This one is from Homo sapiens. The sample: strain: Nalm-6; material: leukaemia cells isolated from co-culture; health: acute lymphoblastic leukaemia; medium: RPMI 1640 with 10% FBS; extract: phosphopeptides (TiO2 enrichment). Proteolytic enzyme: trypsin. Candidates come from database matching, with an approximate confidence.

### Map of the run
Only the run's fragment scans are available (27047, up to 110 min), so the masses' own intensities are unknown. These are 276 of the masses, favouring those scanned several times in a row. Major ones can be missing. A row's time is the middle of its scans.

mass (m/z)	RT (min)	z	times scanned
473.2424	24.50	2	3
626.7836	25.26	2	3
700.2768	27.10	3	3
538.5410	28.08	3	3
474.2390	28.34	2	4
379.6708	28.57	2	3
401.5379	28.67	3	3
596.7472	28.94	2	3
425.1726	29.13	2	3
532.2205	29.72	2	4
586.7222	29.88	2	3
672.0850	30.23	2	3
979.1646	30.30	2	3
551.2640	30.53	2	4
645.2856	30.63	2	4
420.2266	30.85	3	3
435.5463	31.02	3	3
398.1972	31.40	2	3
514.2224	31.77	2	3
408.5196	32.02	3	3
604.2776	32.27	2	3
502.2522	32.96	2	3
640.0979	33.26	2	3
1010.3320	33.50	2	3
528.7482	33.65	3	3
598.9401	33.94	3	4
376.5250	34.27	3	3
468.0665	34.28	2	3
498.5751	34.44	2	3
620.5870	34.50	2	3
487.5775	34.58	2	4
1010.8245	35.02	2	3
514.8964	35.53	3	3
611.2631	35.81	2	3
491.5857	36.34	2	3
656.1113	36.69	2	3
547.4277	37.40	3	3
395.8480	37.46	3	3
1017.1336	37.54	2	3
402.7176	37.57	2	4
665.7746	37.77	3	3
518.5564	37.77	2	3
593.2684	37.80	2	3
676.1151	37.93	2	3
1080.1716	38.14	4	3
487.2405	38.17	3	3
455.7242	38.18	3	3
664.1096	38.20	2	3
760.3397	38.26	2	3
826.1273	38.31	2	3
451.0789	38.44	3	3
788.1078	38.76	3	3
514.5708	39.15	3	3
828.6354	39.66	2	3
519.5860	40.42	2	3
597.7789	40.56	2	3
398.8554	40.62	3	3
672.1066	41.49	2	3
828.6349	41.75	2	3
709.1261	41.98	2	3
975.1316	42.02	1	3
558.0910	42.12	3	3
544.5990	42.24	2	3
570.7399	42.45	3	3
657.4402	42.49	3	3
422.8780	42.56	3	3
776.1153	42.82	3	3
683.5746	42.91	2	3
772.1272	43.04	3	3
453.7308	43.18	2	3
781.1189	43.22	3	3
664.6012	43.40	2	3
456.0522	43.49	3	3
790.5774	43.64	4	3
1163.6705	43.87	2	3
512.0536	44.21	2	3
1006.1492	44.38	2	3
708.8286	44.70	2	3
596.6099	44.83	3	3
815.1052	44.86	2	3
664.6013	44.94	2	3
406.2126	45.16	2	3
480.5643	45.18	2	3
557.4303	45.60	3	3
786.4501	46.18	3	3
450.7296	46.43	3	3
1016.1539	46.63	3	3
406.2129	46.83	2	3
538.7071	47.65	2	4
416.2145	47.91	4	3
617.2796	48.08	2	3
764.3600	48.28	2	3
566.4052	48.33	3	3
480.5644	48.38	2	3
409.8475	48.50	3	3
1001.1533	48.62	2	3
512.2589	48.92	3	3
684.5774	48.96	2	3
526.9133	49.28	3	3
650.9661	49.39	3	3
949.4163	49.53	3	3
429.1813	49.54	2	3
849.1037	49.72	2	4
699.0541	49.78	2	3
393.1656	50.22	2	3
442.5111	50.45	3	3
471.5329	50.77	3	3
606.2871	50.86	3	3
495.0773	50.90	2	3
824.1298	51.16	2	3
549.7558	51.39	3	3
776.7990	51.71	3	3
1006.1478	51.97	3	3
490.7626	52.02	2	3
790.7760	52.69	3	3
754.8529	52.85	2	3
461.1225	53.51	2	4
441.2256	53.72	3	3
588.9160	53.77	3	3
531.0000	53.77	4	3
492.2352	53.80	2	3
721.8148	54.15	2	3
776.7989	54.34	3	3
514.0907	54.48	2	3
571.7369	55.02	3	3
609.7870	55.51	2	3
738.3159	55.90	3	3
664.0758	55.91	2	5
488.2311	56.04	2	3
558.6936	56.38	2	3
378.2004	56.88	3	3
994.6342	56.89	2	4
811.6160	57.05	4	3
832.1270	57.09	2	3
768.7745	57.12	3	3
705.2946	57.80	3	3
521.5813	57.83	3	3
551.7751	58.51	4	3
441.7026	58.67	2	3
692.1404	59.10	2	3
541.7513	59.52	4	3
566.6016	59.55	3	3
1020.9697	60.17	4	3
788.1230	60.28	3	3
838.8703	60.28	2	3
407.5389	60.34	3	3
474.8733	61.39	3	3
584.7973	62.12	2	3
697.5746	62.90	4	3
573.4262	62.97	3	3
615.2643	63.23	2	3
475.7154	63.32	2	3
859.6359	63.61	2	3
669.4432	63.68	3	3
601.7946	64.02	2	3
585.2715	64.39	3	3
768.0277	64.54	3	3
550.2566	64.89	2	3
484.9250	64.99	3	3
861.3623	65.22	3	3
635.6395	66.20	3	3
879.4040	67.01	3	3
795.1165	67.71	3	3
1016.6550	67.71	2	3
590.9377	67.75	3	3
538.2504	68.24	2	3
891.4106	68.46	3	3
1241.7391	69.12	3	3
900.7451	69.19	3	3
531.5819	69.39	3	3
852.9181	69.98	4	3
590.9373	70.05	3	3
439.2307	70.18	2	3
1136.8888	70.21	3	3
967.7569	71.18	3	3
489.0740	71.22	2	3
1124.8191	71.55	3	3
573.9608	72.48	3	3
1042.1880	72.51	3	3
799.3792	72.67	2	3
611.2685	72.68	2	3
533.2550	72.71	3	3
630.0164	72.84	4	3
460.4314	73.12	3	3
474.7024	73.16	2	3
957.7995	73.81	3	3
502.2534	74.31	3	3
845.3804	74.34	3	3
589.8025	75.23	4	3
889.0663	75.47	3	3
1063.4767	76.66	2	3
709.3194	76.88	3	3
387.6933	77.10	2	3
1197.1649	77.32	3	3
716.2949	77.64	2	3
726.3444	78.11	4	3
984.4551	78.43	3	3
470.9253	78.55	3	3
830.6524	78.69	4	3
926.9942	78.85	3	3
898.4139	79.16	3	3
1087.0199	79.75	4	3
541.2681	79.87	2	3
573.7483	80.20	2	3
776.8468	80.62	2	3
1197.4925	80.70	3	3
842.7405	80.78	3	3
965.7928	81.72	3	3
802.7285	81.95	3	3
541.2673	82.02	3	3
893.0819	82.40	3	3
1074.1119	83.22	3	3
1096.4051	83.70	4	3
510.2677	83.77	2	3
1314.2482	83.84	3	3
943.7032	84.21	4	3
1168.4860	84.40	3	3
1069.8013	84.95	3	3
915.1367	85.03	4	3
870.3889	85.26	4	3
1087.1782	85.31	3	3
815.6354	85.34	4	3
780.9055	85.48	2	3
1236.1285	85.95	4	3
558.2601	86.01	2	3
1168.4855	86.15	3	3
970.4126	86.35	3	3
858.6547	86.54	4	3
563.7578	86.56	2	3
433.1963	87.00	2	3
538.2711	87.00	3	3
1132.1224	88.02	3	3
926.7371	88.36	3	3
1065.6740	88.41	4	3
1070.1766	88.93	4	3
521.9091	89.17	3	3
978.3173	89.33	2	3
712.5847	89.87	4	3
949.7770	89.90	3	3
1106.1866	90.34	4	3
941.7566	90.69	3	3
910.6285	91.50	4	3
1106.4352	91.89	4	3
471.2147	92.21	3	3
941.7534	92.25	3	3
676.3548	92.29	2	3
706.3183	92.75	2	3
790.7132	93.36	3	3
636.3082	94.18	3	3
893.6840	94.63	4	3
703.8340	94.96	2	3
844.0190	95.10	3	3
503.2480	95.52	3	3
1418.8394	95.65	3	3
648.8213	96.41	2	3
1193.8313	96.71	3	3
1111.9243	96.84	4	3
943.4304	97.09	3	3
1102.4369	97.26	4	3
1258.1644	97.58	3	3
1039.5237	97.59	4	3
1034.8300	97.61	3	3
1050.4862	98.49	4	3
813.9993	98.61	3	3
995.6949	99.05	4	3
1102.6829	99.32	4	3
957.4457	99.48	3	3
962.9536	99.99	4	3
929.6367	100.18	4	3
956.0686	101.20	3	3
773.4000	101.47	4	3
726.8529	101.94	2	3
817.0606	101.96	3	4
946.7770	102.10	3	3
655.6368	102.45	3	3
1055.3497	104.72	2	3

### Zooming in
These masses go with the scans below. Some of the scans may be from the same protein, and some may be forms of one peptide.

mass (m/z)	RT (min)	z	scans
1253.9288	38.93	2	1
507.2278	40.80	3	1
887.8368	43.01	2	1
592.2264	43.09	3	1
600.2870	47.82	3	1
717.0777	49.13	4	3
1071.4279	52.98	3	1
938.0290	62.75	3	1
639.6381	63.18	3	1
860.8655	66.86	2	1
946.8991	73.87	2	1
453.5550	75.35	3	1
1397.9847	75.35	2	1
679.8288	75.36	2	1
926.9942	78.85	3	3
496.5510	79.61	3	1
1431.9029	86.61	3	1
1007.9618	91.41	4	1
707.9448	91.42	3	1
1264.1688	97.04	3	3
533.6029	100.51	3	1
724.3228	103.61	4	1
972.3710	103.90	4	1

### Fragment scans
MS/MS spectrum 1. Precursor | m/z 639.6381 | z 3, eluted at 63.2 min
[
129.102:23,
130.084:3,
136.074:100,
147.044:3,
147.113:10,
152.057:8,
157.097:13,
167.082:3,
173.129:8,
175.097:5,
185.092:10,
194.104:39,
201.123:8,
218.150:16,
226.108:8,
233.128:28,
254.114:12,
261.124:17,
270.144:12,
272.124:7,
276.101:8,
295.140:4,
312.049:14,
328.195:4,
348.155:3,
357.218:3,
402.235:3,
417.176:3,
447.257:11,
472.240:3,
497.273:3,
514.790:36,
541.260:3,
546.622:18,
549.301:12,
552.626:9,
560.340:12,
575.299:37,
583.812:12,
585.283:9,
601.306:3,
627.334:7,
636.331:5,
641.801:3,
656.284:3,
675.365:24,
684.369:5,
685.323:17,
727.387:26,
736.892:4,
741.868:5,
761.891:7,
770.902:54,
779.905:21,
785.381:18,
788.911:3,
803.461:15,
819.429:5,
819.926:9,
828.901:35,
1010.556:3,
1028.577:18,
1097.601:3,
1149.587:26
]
Shortlist:
1) YPSSISSS(+79.97)PQKDLTQAK, probable
From: Ubiquitin-associated protein 2-like (UBAP2L, Q14157)
Peak annotations:
129.10	y1-H2O
136.07	immonium Y
147.11	y1
157.10	int(PS-CO)
167.08	int(PS-H2O)
185.09	int(PS)
201.12	y2-NH3
218.15	y2
233.13	a2
254.11	int(PSS-H2O)
261.12	b2
272.12	int(PSS)
328.20	y3-H2O
348.16	b3
402.24	y7^2
417.18	b4-H2O
447.26	y4
472.24	int(PSSIS)
514.79	y9^2
549.30	y10-H3PO4^2
560.34	y5
585.28	y16^3
636.33	y12-H3PO4^2
641.80	y11^2
675.37	y6
685.32	y12^2
741.87	y13^2
779.91	y15-H3PO4^2
785.38	y14^2
803.46	y7
828.90	y15^2
1010.56	y9-H2O
1028.58	y9
1097.60	y10-H3PO4

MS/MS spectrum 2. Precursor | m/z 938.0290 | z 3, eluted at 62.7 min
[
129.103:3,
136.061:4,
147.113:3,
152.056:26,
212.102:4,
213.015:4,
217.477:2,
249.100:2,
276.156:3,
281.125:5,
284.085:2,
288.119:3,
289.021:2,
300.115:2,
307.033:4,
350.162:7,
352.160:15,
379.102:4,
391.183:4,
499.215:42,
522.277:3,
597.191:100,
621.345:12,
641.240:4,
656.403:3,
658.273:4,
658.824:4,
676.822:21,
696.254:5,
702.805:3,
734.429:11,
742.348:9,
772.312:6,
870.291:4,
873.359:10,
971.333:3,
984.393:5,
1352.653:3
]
Shortlist:
1) KQQHVISTEEGDMMETNS(+79.97)T(+79.97)DDEK, likely
2) KQQHVISTEEGDMMET(+79.97)NS(+79.97)TDDEK, unlikely
3) KQQHVISTEEGDMMET(+79.97)NST(+79.97)DDEK, unlikely
From: Histone deacetylase complex subunit SAP130 (SAP130, Q9H0E3)
Peak annotations, assuming the first:
129.10	y1-H2O
147.11	y1
276.16	y2
391.18	y3
522.28	b4
621.35	b5
676.82	b12^2
734.43	b6
742.35	b13^2
870.29	y7-H3PO4
971.33	y8-H3PO4
1352.65	b12

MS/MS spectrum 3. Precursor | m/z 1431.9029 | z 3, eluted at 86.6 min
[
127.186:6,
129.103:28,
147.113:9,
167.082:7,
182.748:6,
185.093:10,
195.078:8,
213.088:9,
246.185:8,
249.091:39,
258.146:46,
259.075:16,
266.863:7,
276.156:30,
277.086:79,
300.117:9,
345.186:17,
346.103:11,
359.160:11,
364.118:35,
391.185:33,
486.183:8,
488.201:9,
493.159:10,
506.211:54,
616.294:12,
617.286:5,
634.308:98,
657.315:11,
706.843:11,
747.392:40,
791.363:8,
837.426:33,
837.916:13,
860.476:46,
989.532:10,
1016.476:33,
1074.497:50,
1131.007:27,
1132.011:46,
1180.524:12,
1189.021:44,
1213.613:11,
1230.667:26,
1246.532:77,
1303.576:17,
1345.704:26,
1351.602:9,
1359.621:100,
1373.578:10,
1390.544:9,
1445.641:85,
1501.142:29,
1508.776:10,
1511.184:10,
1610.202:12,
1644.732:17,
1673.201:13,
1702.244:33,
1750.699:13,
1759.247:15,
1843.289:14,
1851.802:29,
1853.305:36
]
Shortlist:
1) M(+15.99)ESEGGADDS(+79.97)AEEGDLLDDDDNEDRGDDQLELIKDDEK, confident
From: Heterogeneous nuclear ribonucleoproteins C1/C2 (HNRNPC, P07910)
Peak annotations:
129.10	y1-H2O
147.11	y1
213.09	b2-CH4SO
249.09	a2
258.15	y2-H2O
259.08	b2-H2O
276.16	y2
277.09	b2
300.12	b3-CH4SO
346.10	b3-H2O
359.16	int(KDD)
364.12	b3
391.19	y3
486.18	b5-CH4SO
488.20	y4-H2O
493.16	b4
506.21	y4
616.29	y5-H2O
617.29	y5-NH3
634.31	y5
747.39	y6
837.43	y14^2
860.48	y7
989.53	y8
1016.48	y17^2
1180.52	y20-NH3^2
1189.02	y20^2
1230.67	y10
1246.53	y21^2
1345.70	y11
1359.62	y23^2
1445.64	y25^2
1501.14	y26-H2O^2
1610.20	y28^2
1644.73	y29-H3PO4^2
1702.24	y30-H3PO4^2

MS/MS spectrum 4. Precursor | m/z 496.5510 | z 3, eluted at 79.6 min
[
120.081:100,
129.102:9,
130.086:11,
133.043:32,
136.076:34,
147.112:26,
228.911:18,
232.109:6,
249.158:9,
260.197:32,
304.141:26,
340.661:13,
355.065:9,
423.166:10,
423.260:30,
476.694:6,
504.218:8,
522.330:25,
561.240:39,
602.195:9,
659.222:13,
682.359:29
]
Shortlist:
1) S(+79.97)PHEAGFC(+57.02)VYLK, confident
From: RNA-binding protein 12 (RBM12, Q9NTZ6)
Peak annotations:
120.08	immonium F
129.10	y1-H2O
130.09	y1-NH3
133.04	immonium C(cam)
136.08	immonium Y
147.11	y1
260.20	y2
304.14	b3-H3PO4
423.17	int(C(+57.02)VY)
423.26	y3
504.22	b5-H3PO4
522.33	y4
561.24	b6-H3PO4
602.20	b5
659.22	b6
682.36	y5

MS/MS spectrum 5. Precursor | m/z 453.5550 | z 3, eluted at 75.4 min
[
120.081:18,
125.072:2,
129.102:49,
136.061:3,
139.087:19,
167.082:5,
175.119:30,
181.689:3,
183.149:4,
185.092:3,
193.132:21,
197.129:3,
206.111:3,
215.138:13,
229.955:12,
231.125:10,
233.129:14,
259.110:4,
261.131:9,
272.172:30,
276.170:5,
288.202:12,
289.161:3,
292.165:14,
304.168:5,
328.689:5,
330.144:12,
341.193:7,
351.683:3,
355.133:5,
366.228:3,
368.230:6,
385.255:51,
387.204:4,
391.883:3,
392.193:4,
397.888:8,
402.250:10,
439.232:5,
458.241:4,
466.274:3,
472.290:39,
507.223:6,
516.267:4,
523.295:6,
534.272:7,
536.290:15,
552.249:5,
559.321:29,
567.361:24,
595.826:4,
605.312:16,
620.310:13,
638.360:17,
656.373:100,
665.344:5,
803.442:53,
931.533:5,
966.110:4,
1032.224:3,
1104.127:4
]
Shortlist:
1) S(+79.97)PYKFPSSPLR, confident
From: Retinoblastoma-associated protein (RB1, P06400)
Peak annotations:
120.08	immonium F
167.08	b2-H3PO4
175.12	y1
185.09	int(PS)
193.13	y3^2
276.17	int(KF)
288.20	y2
292.17	int(YK)
328.69	y6^2
330.14	b3-H3PO4
351.68	b6-H3PO4^2
368.23	y3-NH3
385.26	y3
397.89	y10^3
439.23	int(YKF)
458.24	b4-H3PO4
466.27	y8^2
472.29	y4
536.29	int(PYKF)
559.32	y5
605.31	b5-H3PO4
638.36	y6-H2O
656.37	y6
803.44	y7
931.53	y8

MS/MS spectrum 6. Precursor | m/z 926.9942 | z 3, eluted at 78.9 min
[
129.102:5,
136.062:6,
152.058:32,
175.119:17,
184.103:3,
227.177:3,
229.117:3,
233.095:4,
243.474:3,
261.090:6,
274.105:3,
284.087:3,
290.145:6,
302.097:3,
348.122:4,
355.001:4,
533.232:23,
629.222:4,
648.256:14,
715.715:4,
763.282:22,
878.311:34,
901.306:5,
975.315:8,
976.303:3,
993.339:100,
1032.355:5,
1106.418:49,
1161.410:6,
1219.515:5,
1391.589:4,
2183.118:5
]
Shortlist:
1) MESEGGADDS(+79.97)AEEGDLLDDDDNEDR, probable
2) MES(+79.97)EGGADDSAEEGDLLDDDDNEDR, unlikely
From: Heterogeneous nuclear ribonucleoproteins C1/C2 (HNRNPC, P07910)
Peak annotations, assuming the first:
175.12	y1
227.18	int(LL)
229.12	int(DL)
233.10	a2
261.09	b2
274.11	int(SEG)
290.15	y2
302.10	int(ADD)
348.12	b3
533.23	y4
648.26	y5
763.28	y6
878.31	y7
975.32	y8-H2O
976.30	y8-NH3
993.34	y8
1032.36	b11-H3PO4
1106.42	y9
1161.41	b12-H3PO4
1219.52	y10

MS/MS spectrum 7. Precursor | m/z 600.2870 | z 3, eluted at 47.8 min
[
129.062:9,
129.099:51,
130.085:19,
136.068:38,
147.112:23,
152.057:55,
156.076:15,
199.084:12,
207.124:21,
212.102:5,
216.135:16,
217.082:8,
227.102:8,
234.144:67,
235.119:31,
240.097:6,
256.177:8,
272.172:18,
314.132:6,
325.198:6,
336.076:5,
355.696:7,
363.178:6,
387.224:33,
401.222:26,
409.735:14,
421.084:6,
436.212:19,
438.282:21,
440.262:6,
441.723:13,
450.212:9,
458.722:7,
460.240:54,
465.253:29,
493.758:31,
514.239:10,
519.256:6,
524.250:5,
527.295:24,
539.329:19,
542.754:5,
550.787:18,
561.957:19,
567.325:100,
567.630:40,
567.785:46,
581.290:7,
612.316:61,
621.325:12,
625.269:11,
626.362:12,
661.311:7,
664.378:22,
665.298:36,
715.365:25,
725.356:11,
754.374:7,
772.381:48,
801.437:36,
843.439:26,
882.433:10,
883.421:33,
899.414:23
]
Shortlist:
1) RVS(+79.97)LEPHQGPGTPESK, confident
From: Nuclear mitotic apparatus protein 1 (NUMA1, Q14980)
Peak annotations:
130.09	y1-NH3
147.11	y1
207.12	int(PH-CO)
212.10	int(GPG)
216.14	y2-H2O
217.08	int(ES)
227.10	int(EP)
234.14	y2
235.12	int(PH)
256.18	b2
314.13	int(PES)
325.20	b3-H3PO4
363.18	int(PHQ)
401.22	b7-H3PO4^2
438.28	b4-H3PO4
441.72	y9-H2O^2
450.21	b7^2
460.24	y4
465.25	b8-H3PO4^2
493.76	b9-H3PO4^2
514.24	b8^2
519.26	y10^2
542.75	b9^2
567.33	b5-H3PO4
567.63	parent-H3PO4^3
567.79	y11^2
621.33	b12-H3PO4^2
661.31	b12-H2O^2
664.38	b6-H3PO4
665.30	b5
715.37	y7
754.37	y8-H2O
772.38	y8
801.44	b7-H3PO4
882.43	y9-H2O
883.42	y9-NH3
899.41	b7

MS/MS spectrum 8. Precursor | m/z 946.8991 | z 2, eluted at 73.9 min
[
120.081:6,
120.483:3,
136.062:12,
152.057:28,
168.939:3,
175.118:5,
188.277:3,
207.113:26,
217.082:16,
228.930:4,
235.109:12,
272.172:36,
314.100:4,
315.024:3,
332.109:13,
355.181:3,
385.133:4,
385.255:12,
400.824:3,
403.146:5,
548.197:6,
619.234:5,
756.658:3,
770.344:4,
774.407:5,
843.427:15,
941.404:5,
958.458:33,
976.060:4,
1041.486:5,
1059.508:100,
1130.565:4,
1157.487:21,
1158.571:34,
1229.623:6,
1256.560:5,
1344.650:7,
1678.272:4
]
Shortlist:
1) SFSEDAVTDS(+79.97)SGSGTLPR, probable
2) SFSEDAVTDSSGS(+79.97)GTLPR, unlikely
From: Inverted formin-2 (INF2, Q27J81)
Peak annotations, assuming the first:
120.08	immonium F
175.12	y1
207.11	a2
217.08	int(SE)
235.11	b2
272.17	y2
314.10	int(SED-H2O)
332.11	int(SED)
385.26	y3
403.15	int(SEDA)
548.20	b5-H2O
619.23	b6-H2O
774.41	y8
843.43	y9-H3PO4
941.40	y9
958.46	y10-H3PO4
1059.51	y11-H3PO4
1157.49	y11
1158.57	y12-H3PO4
1229.62	y13-H3PO4
1256.56	y12
1344.65	y14-H3PO4

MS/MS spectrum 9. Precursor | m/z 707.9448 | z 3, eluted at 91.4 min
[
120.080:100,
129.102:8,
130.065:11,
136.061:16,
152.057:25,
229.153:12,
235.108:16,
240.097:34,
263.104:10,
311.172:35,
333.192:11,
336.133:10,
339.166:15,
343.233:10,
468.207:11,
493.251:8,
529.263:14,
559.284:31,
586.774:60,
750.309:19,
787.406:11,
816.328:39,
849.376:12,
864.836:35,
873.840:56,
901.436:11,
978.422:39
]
Shortlist:
1) (+42.01)-ADFDTY(+79.97)DDRAYSSFGGGR, probable
From: Eukaryotic translation initiation factor 4H (EIF4H, Q15056)
Peak annotations:
120.08	immonium F
235.11	int(AY)
263.10	int(DF)
493.25	y5
529.26	y10^2
586.77	y11^2
816.33	y14^2
864.84	y15-H2O^2
873.84	y15^2

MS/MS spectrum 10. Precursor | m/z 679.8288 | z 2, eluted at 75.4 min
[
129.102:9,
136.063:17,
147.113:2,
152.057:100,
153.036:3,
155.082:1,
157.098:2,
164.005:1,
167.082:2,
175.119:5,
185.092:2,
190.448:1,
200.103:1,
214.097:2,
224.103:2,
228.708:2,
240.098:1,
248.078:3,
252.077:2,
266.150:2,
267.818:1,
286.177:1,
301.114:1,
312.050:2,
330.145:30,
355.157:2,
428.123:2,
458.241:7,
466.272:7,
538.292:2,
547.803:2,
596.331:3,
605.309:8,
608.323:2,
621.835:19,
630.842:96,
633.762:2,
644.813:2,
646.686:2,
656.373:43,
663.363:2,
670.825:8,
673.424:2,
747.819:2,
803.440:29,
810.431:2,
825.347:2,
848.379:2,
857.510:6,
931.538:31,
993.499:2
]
The same neutral mass as scan 5, at another charge and at about the same time. Recurring here: scan 5's y1, y6, y7, y8 and y8^2.
Shortlist:
1) S(+79.97)PYKFPSSPLR, confident
From: Retinoblastoma-associated protein (RB1, P06400)
Peak annotations:
157.10	int(PS-CO)
167.08	b2-H3PO4
175.12	y1
185.09	int(PS)
330.15	b3-H3PO4
428.12	b3
458.24	b4-H3PO4
466.27	y8^2
547.80	y9^2
596.33	y10^2
605.31	b5-H3PO4
630.84	parent-H3PO4^2
656.37	y6
670.83	parent-H2O^2
803.44	y7
931.54	y8

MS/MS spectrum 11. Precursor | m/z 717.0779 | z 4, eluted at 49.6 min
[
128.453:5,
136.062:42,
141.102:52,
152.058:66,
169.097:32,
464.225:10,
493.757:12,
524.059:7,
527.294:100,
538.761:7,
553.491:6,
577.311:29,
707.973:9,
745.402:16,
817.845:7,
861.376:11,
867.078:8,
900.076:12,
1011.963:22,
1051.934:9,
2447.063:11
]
Shortlist:
1) APPQTHLPSGASSGTGSASATHGGGS(+79.97)PPGTR, possible
2) APPQTHLPSGASSGTGSASAT(+79.97)HGGGSPPGTR, unlikely
From: Large proline-rich protein BAG6 (BAG6, P46379), if the peptide is right
Peak annotations, assuming the first:
141.10	a2
169.10	b2
464.23	int(PQTH)
493.76	b10^2
527.29	y5
538.76	y12-H3PO4^2
577.31	int(PQTHL)
745.40	b7
817.85	y18^2
861.38	y19^2
1011.96	y24-H3PO4^2
1051.93	y24-H2O^2

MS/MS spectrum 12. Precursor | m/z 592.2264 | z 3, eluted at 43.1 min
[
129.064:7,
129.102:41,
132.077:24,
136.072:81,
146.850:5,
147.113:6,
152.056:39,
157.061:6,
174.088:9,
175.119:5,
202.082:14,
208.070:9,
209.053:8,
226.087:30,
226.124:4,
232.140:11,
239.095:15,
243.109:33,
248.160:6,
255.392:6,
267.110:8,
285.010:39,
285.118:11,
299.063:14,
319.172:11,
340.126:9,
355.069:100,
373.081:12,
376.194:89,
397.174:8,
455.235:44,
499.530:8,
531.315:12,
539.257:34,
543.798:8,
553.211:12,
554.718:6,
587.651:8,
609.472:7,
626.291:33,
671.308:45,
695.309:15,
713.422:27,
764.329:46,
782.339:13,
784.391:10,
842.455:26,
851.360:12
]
Shortlist:
1) NQGGYGGSSSSS(+79.97)SYGSGR, likely
2) NQGGYGGSSSS(+79.97)SSYGSGR, unlikely
From: Heterogeneous nuclear ribonucleoprotein A1 (HNRNPA1, P09651) (or a close relative)
Peak annotations, assuming the first:
175.12	y1
202.08	int(GGS)
232.14	y2
243.11	b2
319.17	y3
340.13	b4-NH3
376.19	y4
539.26	y5
626.29	y6
695.31	y7-H3PO4
782.34	y8-H3PO4

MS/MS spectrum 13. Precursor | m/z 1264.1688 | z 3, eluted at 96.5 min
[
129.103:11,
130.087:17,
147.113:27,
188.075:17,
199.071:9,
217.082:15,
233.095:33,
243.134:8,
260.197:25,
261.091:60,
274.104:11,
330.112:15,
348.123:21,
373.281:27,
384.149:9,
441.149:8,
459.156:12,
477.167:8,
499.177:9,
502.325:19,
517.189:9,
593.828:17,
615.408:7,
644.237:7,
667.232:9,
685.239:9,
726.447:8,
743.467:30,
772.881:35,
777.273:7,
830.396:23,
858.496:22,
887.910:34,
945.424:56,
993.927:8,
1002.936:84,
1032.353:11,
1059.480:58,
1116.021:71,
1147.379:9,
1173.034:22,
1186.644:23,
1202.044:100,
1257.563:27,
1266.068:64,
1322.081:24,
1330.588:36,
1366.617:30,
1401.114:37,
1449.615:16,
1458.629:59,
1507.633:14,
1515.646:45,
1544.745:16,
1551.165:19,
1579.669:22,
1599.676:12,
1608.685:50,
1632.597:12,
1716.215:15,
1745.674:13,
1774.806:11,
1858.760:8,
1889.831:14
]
Against scan 6, this peptide measures about 1011.52 Da heavier. Shared peaks include that scan's b2 and b3. Moved by the same mass: scan 6's y1 to 1186.64 (y10 here), y4 to 1544.75 (y13 here), y6 to 1774.81 (y15 here), y7 to 1889.83 (y16 here).
Shortlist:
1) MESEGGADDS(+79.97)AEEGDLLDDDDNEDRGDDQLELIK, confident
From: Heterogeneous nuclear ribonucleoproteins C1/C2 (HNRNPC, P07910)
Peak annotations:
129.10	y1-H2O
130.09	y1-NH3
147.11	y1
199.07	int(ES-H2O)
217.08	int(ES)
233.10	a2
243.13	int(LE)
260.20	y2
261.09	b2
274.10	int(SEG)
330.11	b3-H2O
348.12	b3
373.28	y3
459.16	b4-H2O
477.17	b4
502.33	y4
593.83	y10^2
615.41	y5
644.24	b7-H2O
726.45	y6-NH3
743.47	y6
772.88	y13^2
777.27	b8
830.40	y14^2
858.50	y7
887.91	y15^2
945.42	y16^2
993.93	y17-H2O^2
1002.94	y17^2
1032.35	b11-H3PO4
1059.48	y18^2
1116.02	y19^2
1186.64	y10
1202.04	y21^2
1257.56	y22-H2O^2
1322.08	y23-H2O^2
1366.62	y24^2
1401.11	y25-H3PO4^2
1458.63	y26-H3PO4^2
1507.63	y26^2
1544.75	y13
1608.69	y30-H3PO4^2
1774.81	y15
1889.83	y16

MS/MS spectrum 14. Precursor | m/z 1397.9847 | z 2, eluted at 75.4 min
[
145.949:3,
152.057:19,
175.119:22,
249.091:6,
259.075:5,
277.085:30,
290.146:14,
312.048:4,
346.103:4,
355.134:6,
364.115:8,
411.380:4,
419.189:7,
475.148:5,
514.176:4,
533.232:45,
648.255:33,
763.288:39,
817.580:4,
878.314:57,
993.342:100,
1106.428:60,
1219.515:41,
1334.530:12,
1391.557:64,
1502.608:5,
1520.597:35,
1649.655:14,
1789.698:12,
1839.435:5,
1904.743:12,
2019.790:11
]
Against scan 6, this peptide measures about 15.99 Da heavier. Shared peaks include that scan's y2, y4, y5, y6, y7, y8, y9 and y10. Shifted by that mass: scan 6's b2 to 277.09, b3 to 364.12.
Shortlist:
1) M(+15.99)ESEGGADDS(+79.97)AEEGDLLDDDDNEDR, confident
From: Heterogeneous nuclear ribonucleoproteins C1/C2 (HNRNPC, P07910)
Peak annotations:
175.12	y1
249.09	a2
259.08	b2-H2O
277.09	b2
290.15	y2
346.10	b3-H2O
364.12	b3
419.19	y3
475.15	b4-H2O
533.23	y4
648.26	y5
763.29	y6
878.31	y7
993.34	y8
1106.43	y9
1219.52	y10
1334.53	y11
1391.56	y12
1502.61	y13-H2O
1520.60	y13
1649.66	y14
1789.70	y16-H3PO4
1904.74	y17-H3PO4

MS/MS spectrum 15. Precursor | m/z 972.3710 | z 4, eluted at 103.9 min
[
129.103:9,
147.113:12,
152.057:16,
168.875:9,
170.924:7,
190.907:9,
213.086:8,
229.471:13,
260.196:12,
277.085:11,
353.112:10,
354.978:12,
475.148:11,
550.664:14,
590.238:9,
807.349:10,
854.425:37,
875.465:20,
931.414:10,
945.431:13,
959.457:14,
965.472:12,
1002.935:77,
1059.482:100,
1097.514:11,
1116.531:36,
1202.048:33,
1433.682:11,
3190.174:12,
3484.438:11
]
Against scan 13, this peptide measures about 95.97 Da heavier. Recurring here: scan 13's y1, y2, y16^2, y17^2, y18^2 and y21^2.
Shortlist:
1) M(+15.99)ES(+79.97)EGGADDS(+79.97)AEEGDLLDDDDNEDRGDDQLELIK, possible
From: Heterogeneous nuclear ribonucleoproteins C1/C2 (HNRNPC, P07910), if the peptide is right
Peak annotations:
129.10	y1-H2O
147.11	y1
213.09	b2-CH4SO
260.20	y2
277.09	b2
475.15	b4-H3PO4
945.43	y16^2
1002.94	y17^2
1059.48	y18^2
1202.05	y21^2

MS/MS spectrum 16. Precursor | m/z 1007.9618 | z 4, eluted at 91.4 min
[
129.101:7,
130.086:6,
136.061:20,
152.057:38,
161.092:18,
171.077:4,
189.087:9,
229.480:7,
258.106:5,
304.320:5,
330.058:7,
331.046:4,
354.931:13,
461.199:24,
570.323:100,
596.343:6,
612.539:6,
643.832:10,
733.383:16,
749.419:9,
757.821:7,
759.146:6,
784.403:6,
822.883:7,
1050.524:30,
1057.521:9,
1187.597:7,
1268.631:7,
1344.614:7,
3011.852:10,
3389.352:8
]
Shortlist:
1) TSSNASTISGRLS(+79.97)PIMTEQDDLGEGDVHSMVYPPSAAK, possible
2) TSSNASTIS(+79.97)GRLSPIMTEQDDLGEGDVHSMVYPPSAAK, unlikely
From: Forkhead box protein O1 (FOXO1, Q12778), if the peptide is right
Peak annotations, assuming the first:
129.10	y1-H2O
130.09	y1-NH3
161.09	a2
171.08	b2-H2O
189.09	b2
258.11	b3-H2O
461.20	b5
570.32	y6
643.83	y12^2
733.38	y7
822.88	y16^2
1050.52	y10
1187.60	y11
1268.63	y12-H2O

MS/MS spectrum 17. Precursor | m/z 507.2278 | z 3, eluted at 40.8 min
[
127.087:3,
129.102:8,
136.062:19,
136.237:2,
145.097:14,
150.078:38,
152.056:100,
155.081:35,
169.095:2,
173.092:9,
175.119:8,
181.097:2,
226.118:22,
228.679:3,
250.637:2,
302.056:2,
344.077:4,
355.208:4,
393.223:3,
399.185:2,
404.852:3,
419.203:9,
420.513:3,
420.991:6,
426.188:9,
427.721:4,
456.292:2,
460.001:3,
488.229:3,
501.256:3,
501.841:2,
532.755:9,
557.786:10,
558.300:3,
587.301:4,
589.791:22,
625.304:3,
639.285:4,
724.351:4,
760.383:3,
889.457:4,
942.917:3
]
Shortlist: no peptide assigned

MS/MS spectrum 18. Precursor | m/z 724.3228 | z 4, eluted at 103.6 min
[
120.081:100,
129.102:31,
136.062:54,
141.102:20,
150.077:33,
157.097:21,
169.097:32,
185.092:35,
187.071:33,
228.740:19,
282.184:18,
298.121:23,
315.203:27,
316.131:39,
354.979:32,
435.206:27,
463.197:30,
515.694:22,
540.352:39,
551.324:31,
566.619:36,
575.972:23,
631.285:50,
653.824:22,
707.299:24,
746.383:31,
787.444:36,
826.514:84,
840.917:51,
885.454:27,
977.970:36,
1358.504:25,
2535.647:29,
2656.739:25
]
Shortlist:
1) SPMFPALGEAS(+79.97)S(+79.97)DDDLFQSAKPKPAK, probable
From: WASH complex subunit 2A (WASHC2A, Q641Q2) (or a close relative)
Peak annotations:
120.08	immonium F
129.10	y1-H2O
141.10	int(PA-CO)
157.10	a2
169.10	int(PA)
185.09	b2
187.07	int(GE)
298.12	b3-H2O
315.20	y3
316.13	b3
435.21	a4
463.20	b4
540.35	y5
551.32	y10^2
631.29	b6
826.51	y8

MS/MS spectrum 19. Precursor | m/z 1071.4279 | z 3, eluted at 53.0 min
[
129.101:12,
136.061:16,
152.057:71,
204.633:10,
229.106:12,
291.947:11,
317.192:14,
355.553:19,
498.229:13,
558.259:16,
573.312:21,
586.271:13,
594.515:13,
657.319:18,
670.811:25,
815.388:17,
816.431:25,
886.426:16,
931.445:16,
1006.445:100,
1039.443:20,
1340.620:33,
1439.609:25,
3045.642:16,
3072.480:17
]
Shortlist:
1) KEEQAASAAAEDTC(+57.02)DVGVS(+79.97)S(+79.97)DDDKGAQAAR, possible
2) KEEQAASAAAEDT(+79.97)C(+57.02)DVGVSS(+79.97)DDDKGAQAAR, unlikely
3) KEEQAASAAAEDT(+79.97)C(+57.02)DVGVS(+79.97)SDDDKGAQAAR, unlikely
From: Phosphatidate phosphatase LPIN2 (LPIN2, Q92539)
Peak annotations, assuming the first:
317.19	y3
558.26	y11-H3PO4^2
573.31	y6
657.32	b6
815.39	b8
816.43	y8
886.43	b9

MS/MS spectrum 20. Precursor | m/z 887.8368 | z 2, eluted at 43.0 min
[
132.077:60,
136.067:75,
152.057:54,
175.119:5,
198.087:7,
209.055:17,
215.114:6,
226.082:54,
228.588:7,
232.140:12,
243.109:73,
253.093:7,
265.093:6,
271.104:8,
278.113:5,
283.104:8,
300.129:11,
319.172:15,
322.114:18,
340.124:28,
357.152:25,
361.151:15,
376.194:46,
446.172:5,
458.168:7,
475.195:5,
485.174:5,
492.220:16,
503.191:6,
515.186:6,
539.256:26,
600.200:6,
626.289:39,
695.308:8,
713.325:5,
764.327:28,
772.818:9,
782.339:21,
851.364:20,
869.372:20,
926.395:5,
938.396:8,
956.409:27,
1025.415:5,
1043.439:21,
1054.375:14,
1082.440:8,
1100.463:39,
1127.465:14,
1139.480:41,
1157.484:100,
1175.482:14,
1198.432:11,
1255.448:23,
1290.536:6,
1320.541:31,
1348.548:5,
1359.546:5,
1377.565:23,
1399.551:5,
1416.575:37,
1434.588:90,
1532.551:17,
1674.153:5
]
Shortlist:
1) NQGGYGGSSSS(+79.97)SSYGSGR, possible
2) NQGGYGGSSSSS(+79.97)SYGSGR, unlikely
3) NQGGYGGSSS(+79.97)SSSYGSGR, unlikely
From: Heterogeneous nuclear ribonucleoprotein A1 (HNRNPA1, P09651) (or a close relative)
Peak annotations, assuming the first:
175.12	y1
215.11	a2
226.08	b2-NH3
232.14	y2
243.11	b2
278.11	int(GGY)
283.10	b3-NH3
300.13	b3
319.17	y3
340.12	b4-NH3
357.15	b4
376.19	y4
503.19	b5-NH3
539.26	y5
626.29	y6
695.31	y7-H2O
713.33	y7
782.34	y8-H3PO4
869.37	y9-H3PO4
956.41	y10-H3PO4
1043.44	y11-H3PO4
1054.38	y10
1100.46	y12-H3PO4
1157.48	y13-H3PO4
1198.43	y12
1255.45	y13
1320.54	y14-H3PO4
1377.57	y15-H3PO4
1434.59	y16-H3PO4
1532.55	y16

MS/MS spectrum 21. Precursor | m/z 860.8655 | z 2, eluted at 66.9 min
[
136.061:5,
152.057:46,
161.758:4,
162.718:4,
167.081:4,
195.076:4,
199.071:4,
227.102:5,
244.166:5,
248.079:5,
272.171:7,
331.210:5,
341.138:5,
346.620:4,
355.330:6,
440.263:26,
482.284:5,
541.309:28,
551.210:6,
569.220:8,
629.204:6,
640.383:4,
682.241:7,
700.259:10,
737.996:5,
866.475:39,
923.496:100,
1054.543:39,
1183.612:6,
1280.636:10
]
Shortlist:
1) GSES(+79.97)PEMGPEVTPAPR, probable
2) GS(+79.97)ESPEMGPEVTPAPR, unlikely
From: DNA-binding protein RFX5 (RFX5, P48382)
Peak annotations, assuming the first:
227.10	int(PE)
272.17	y2
440.26	y4
541.31	y5
569.22	b6-H3PO4
640.38	y6
700.26	b7-H3PO4
866.48	y8
923.50	y9
1054.54	y10
1280.64	y12

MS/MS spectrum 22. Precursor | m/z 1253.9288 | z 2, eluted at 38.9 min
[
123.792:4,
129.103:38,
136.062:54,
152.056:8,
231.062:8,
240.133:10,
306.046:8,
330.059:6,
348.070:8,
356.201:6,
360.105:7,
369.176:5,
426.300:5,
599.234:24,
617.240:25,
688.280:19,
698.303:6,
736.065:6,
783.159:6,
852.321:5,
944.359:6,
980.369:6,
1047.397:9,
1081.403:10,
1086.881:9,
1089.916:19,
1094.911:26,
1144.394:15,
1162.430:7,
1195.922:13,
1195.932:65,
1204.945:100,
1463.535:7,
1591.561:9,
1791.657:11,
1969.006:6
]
Shortlist:
1) DDEKEAEEGEDDRDS(+79.97)ANGEDDS, probable
From: Heterogeneous nuclear ribonucleoproteins C1/C2 (HNRNPC, P07910)
Peak annotations:
231.06	b2
360.11	b3
599.23	b5-H2O
617.24	b5
688.28	b6
944.36	b17-H3PO4^2
1047.40	y10-H3PO4
1089.92	y20-H3PO4^2
1094.91	b20-H3PO4^2
1162.43	y11-H3PO4
1204.95	parent-H3PO4^2
1463.54	y14-H3PO4

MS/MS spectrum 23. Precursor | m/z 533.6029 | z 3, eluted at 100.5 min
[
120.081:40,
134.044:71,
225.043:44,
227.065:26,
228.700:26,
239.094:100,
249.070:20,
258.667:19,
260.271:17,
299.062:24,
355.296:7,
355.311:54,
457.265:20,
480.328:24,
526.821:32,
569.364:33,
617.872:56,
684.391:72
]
Shortlist:
1) RLPIFSRLS(+79.97)ISDD, possible
2) RLPIFS(+79.97)RLSISDD, unlikely
From: mRNA decay activator protein ZFP36L1 (ZFP36L1, Q07352) (or a close relative)
Peak annotations, assuming the first:
120.08	immonium F
134.04	y1
249.07	y2
480.33	b4
526.82	b9-H3PO4^2
684.39	b12-H3PO4^2

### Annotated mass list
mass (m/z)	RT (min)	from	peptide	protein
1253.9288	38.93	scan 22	DDEKEAEEGEDDRDS(+79.97)ANGEDDS	HNRNPC
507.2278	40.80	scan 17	unlabelled	-
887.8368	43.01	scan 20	NQGGYGGSSSS(+79.97)SSYGSGR (site uncertain)	HNRNPA1 (or a close relative)
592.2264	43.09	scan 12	NQGGYGGSSSSS(+79.97)SYGSGR (site uncertain)	HNRNPA1 (or a close relative)
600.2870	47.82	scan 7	RVS(+79.97)LEPHQGPGTPESK	NUMA1
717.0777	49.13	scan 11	APPQTHLPSGASSGTGSASATHGGGS(+79.97)PPGTR (only a guess)	BAG6, if the peptide is right
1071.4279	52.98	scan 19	KEEQAASAAAEDTC(+57.02)DVGVS(+79.97)S(+79.97)DDDKGAQAAR (site uncertain)	LPIN2
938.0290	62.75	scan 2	KQQHVISTEEGDMMETNS(+79.97)T(+79.97)DDEK (site uncertain)	SAP130
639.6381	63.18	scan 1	YPSSISSS(+79.97)PQKDLTQAK	UBAP2L
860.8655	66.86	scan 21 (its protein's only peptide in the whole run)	GSES(+79.97)PEMGPEVTPAPR (site uncertain)	RFX5 (rests on one peptide)
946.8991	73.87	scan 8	SFSEDAVTDS(+79.97)SGSGTLPR (site uncertain)	INF2
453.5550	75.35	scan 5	S(+79.97)PYKFPSSPLR	RB1
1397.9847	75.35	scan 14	M(+15.99)ESEGGADDS(+79.97)AEEGDLLDDDDNEDR	HNRNPC
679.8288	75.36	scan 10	S(+79.97)PYKFPSSPLR	RB1
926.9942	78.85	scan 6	MESEGGADDS(+79.97)AEEGDLLDDDDNEDR (site uncertain)	HNRNPC
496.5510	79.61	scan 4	S(+79.97)PHEAGFC(+57.02)VYLK	RBM12
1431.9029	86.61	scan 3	M(+15.99)ESEGGADDS(+79.97)AEEGDLLDDDDNEDRGDDQLELIKDDEK	HNRNPC
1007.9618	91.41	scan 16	TSSNASTISGRLS(+79.97)PIMTEQDDLGEGDVHSMVYPPSAAK (only a guess)	FOXO1, if the peptide is right
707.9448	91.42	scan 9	(+42.01)-ADFDTY(+79.97)DDRAYSSFGGGR	EIF4H
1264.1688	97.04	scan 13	MESEGGADDS(+79.97)AEEGDLLDDDDNEDRGDDQLELIK	HNRNPC
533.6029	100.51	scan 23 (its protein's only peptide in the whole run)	RLPIFSRLS(+79.97)ISDD (site uncertain)	ZFP36L1 (or a close relative) (rests on one peptide)
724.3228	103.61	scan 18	SPMFPALGEAS(+79.97)S(+79.97)DDDLFQSAKPKPAK	WASHC2A (or a close relative)
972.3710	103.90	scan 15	M(+15.99)ES(+79.97)EGGADDS(+79.97)AEEGDLLDDDDNEDRGDDQLELIK (uncertain)	HNRNPC, if the peptide is right

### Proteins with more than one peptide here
- Scans 3, 6, 13, 14 and 22: 4 peptides of Heterogeneous nuclear ribonucleoproteins C1/C2 (HNRNPC, P07910). These scans cover residues 251-306 of its 306 residues. Scan 15 may belong here too.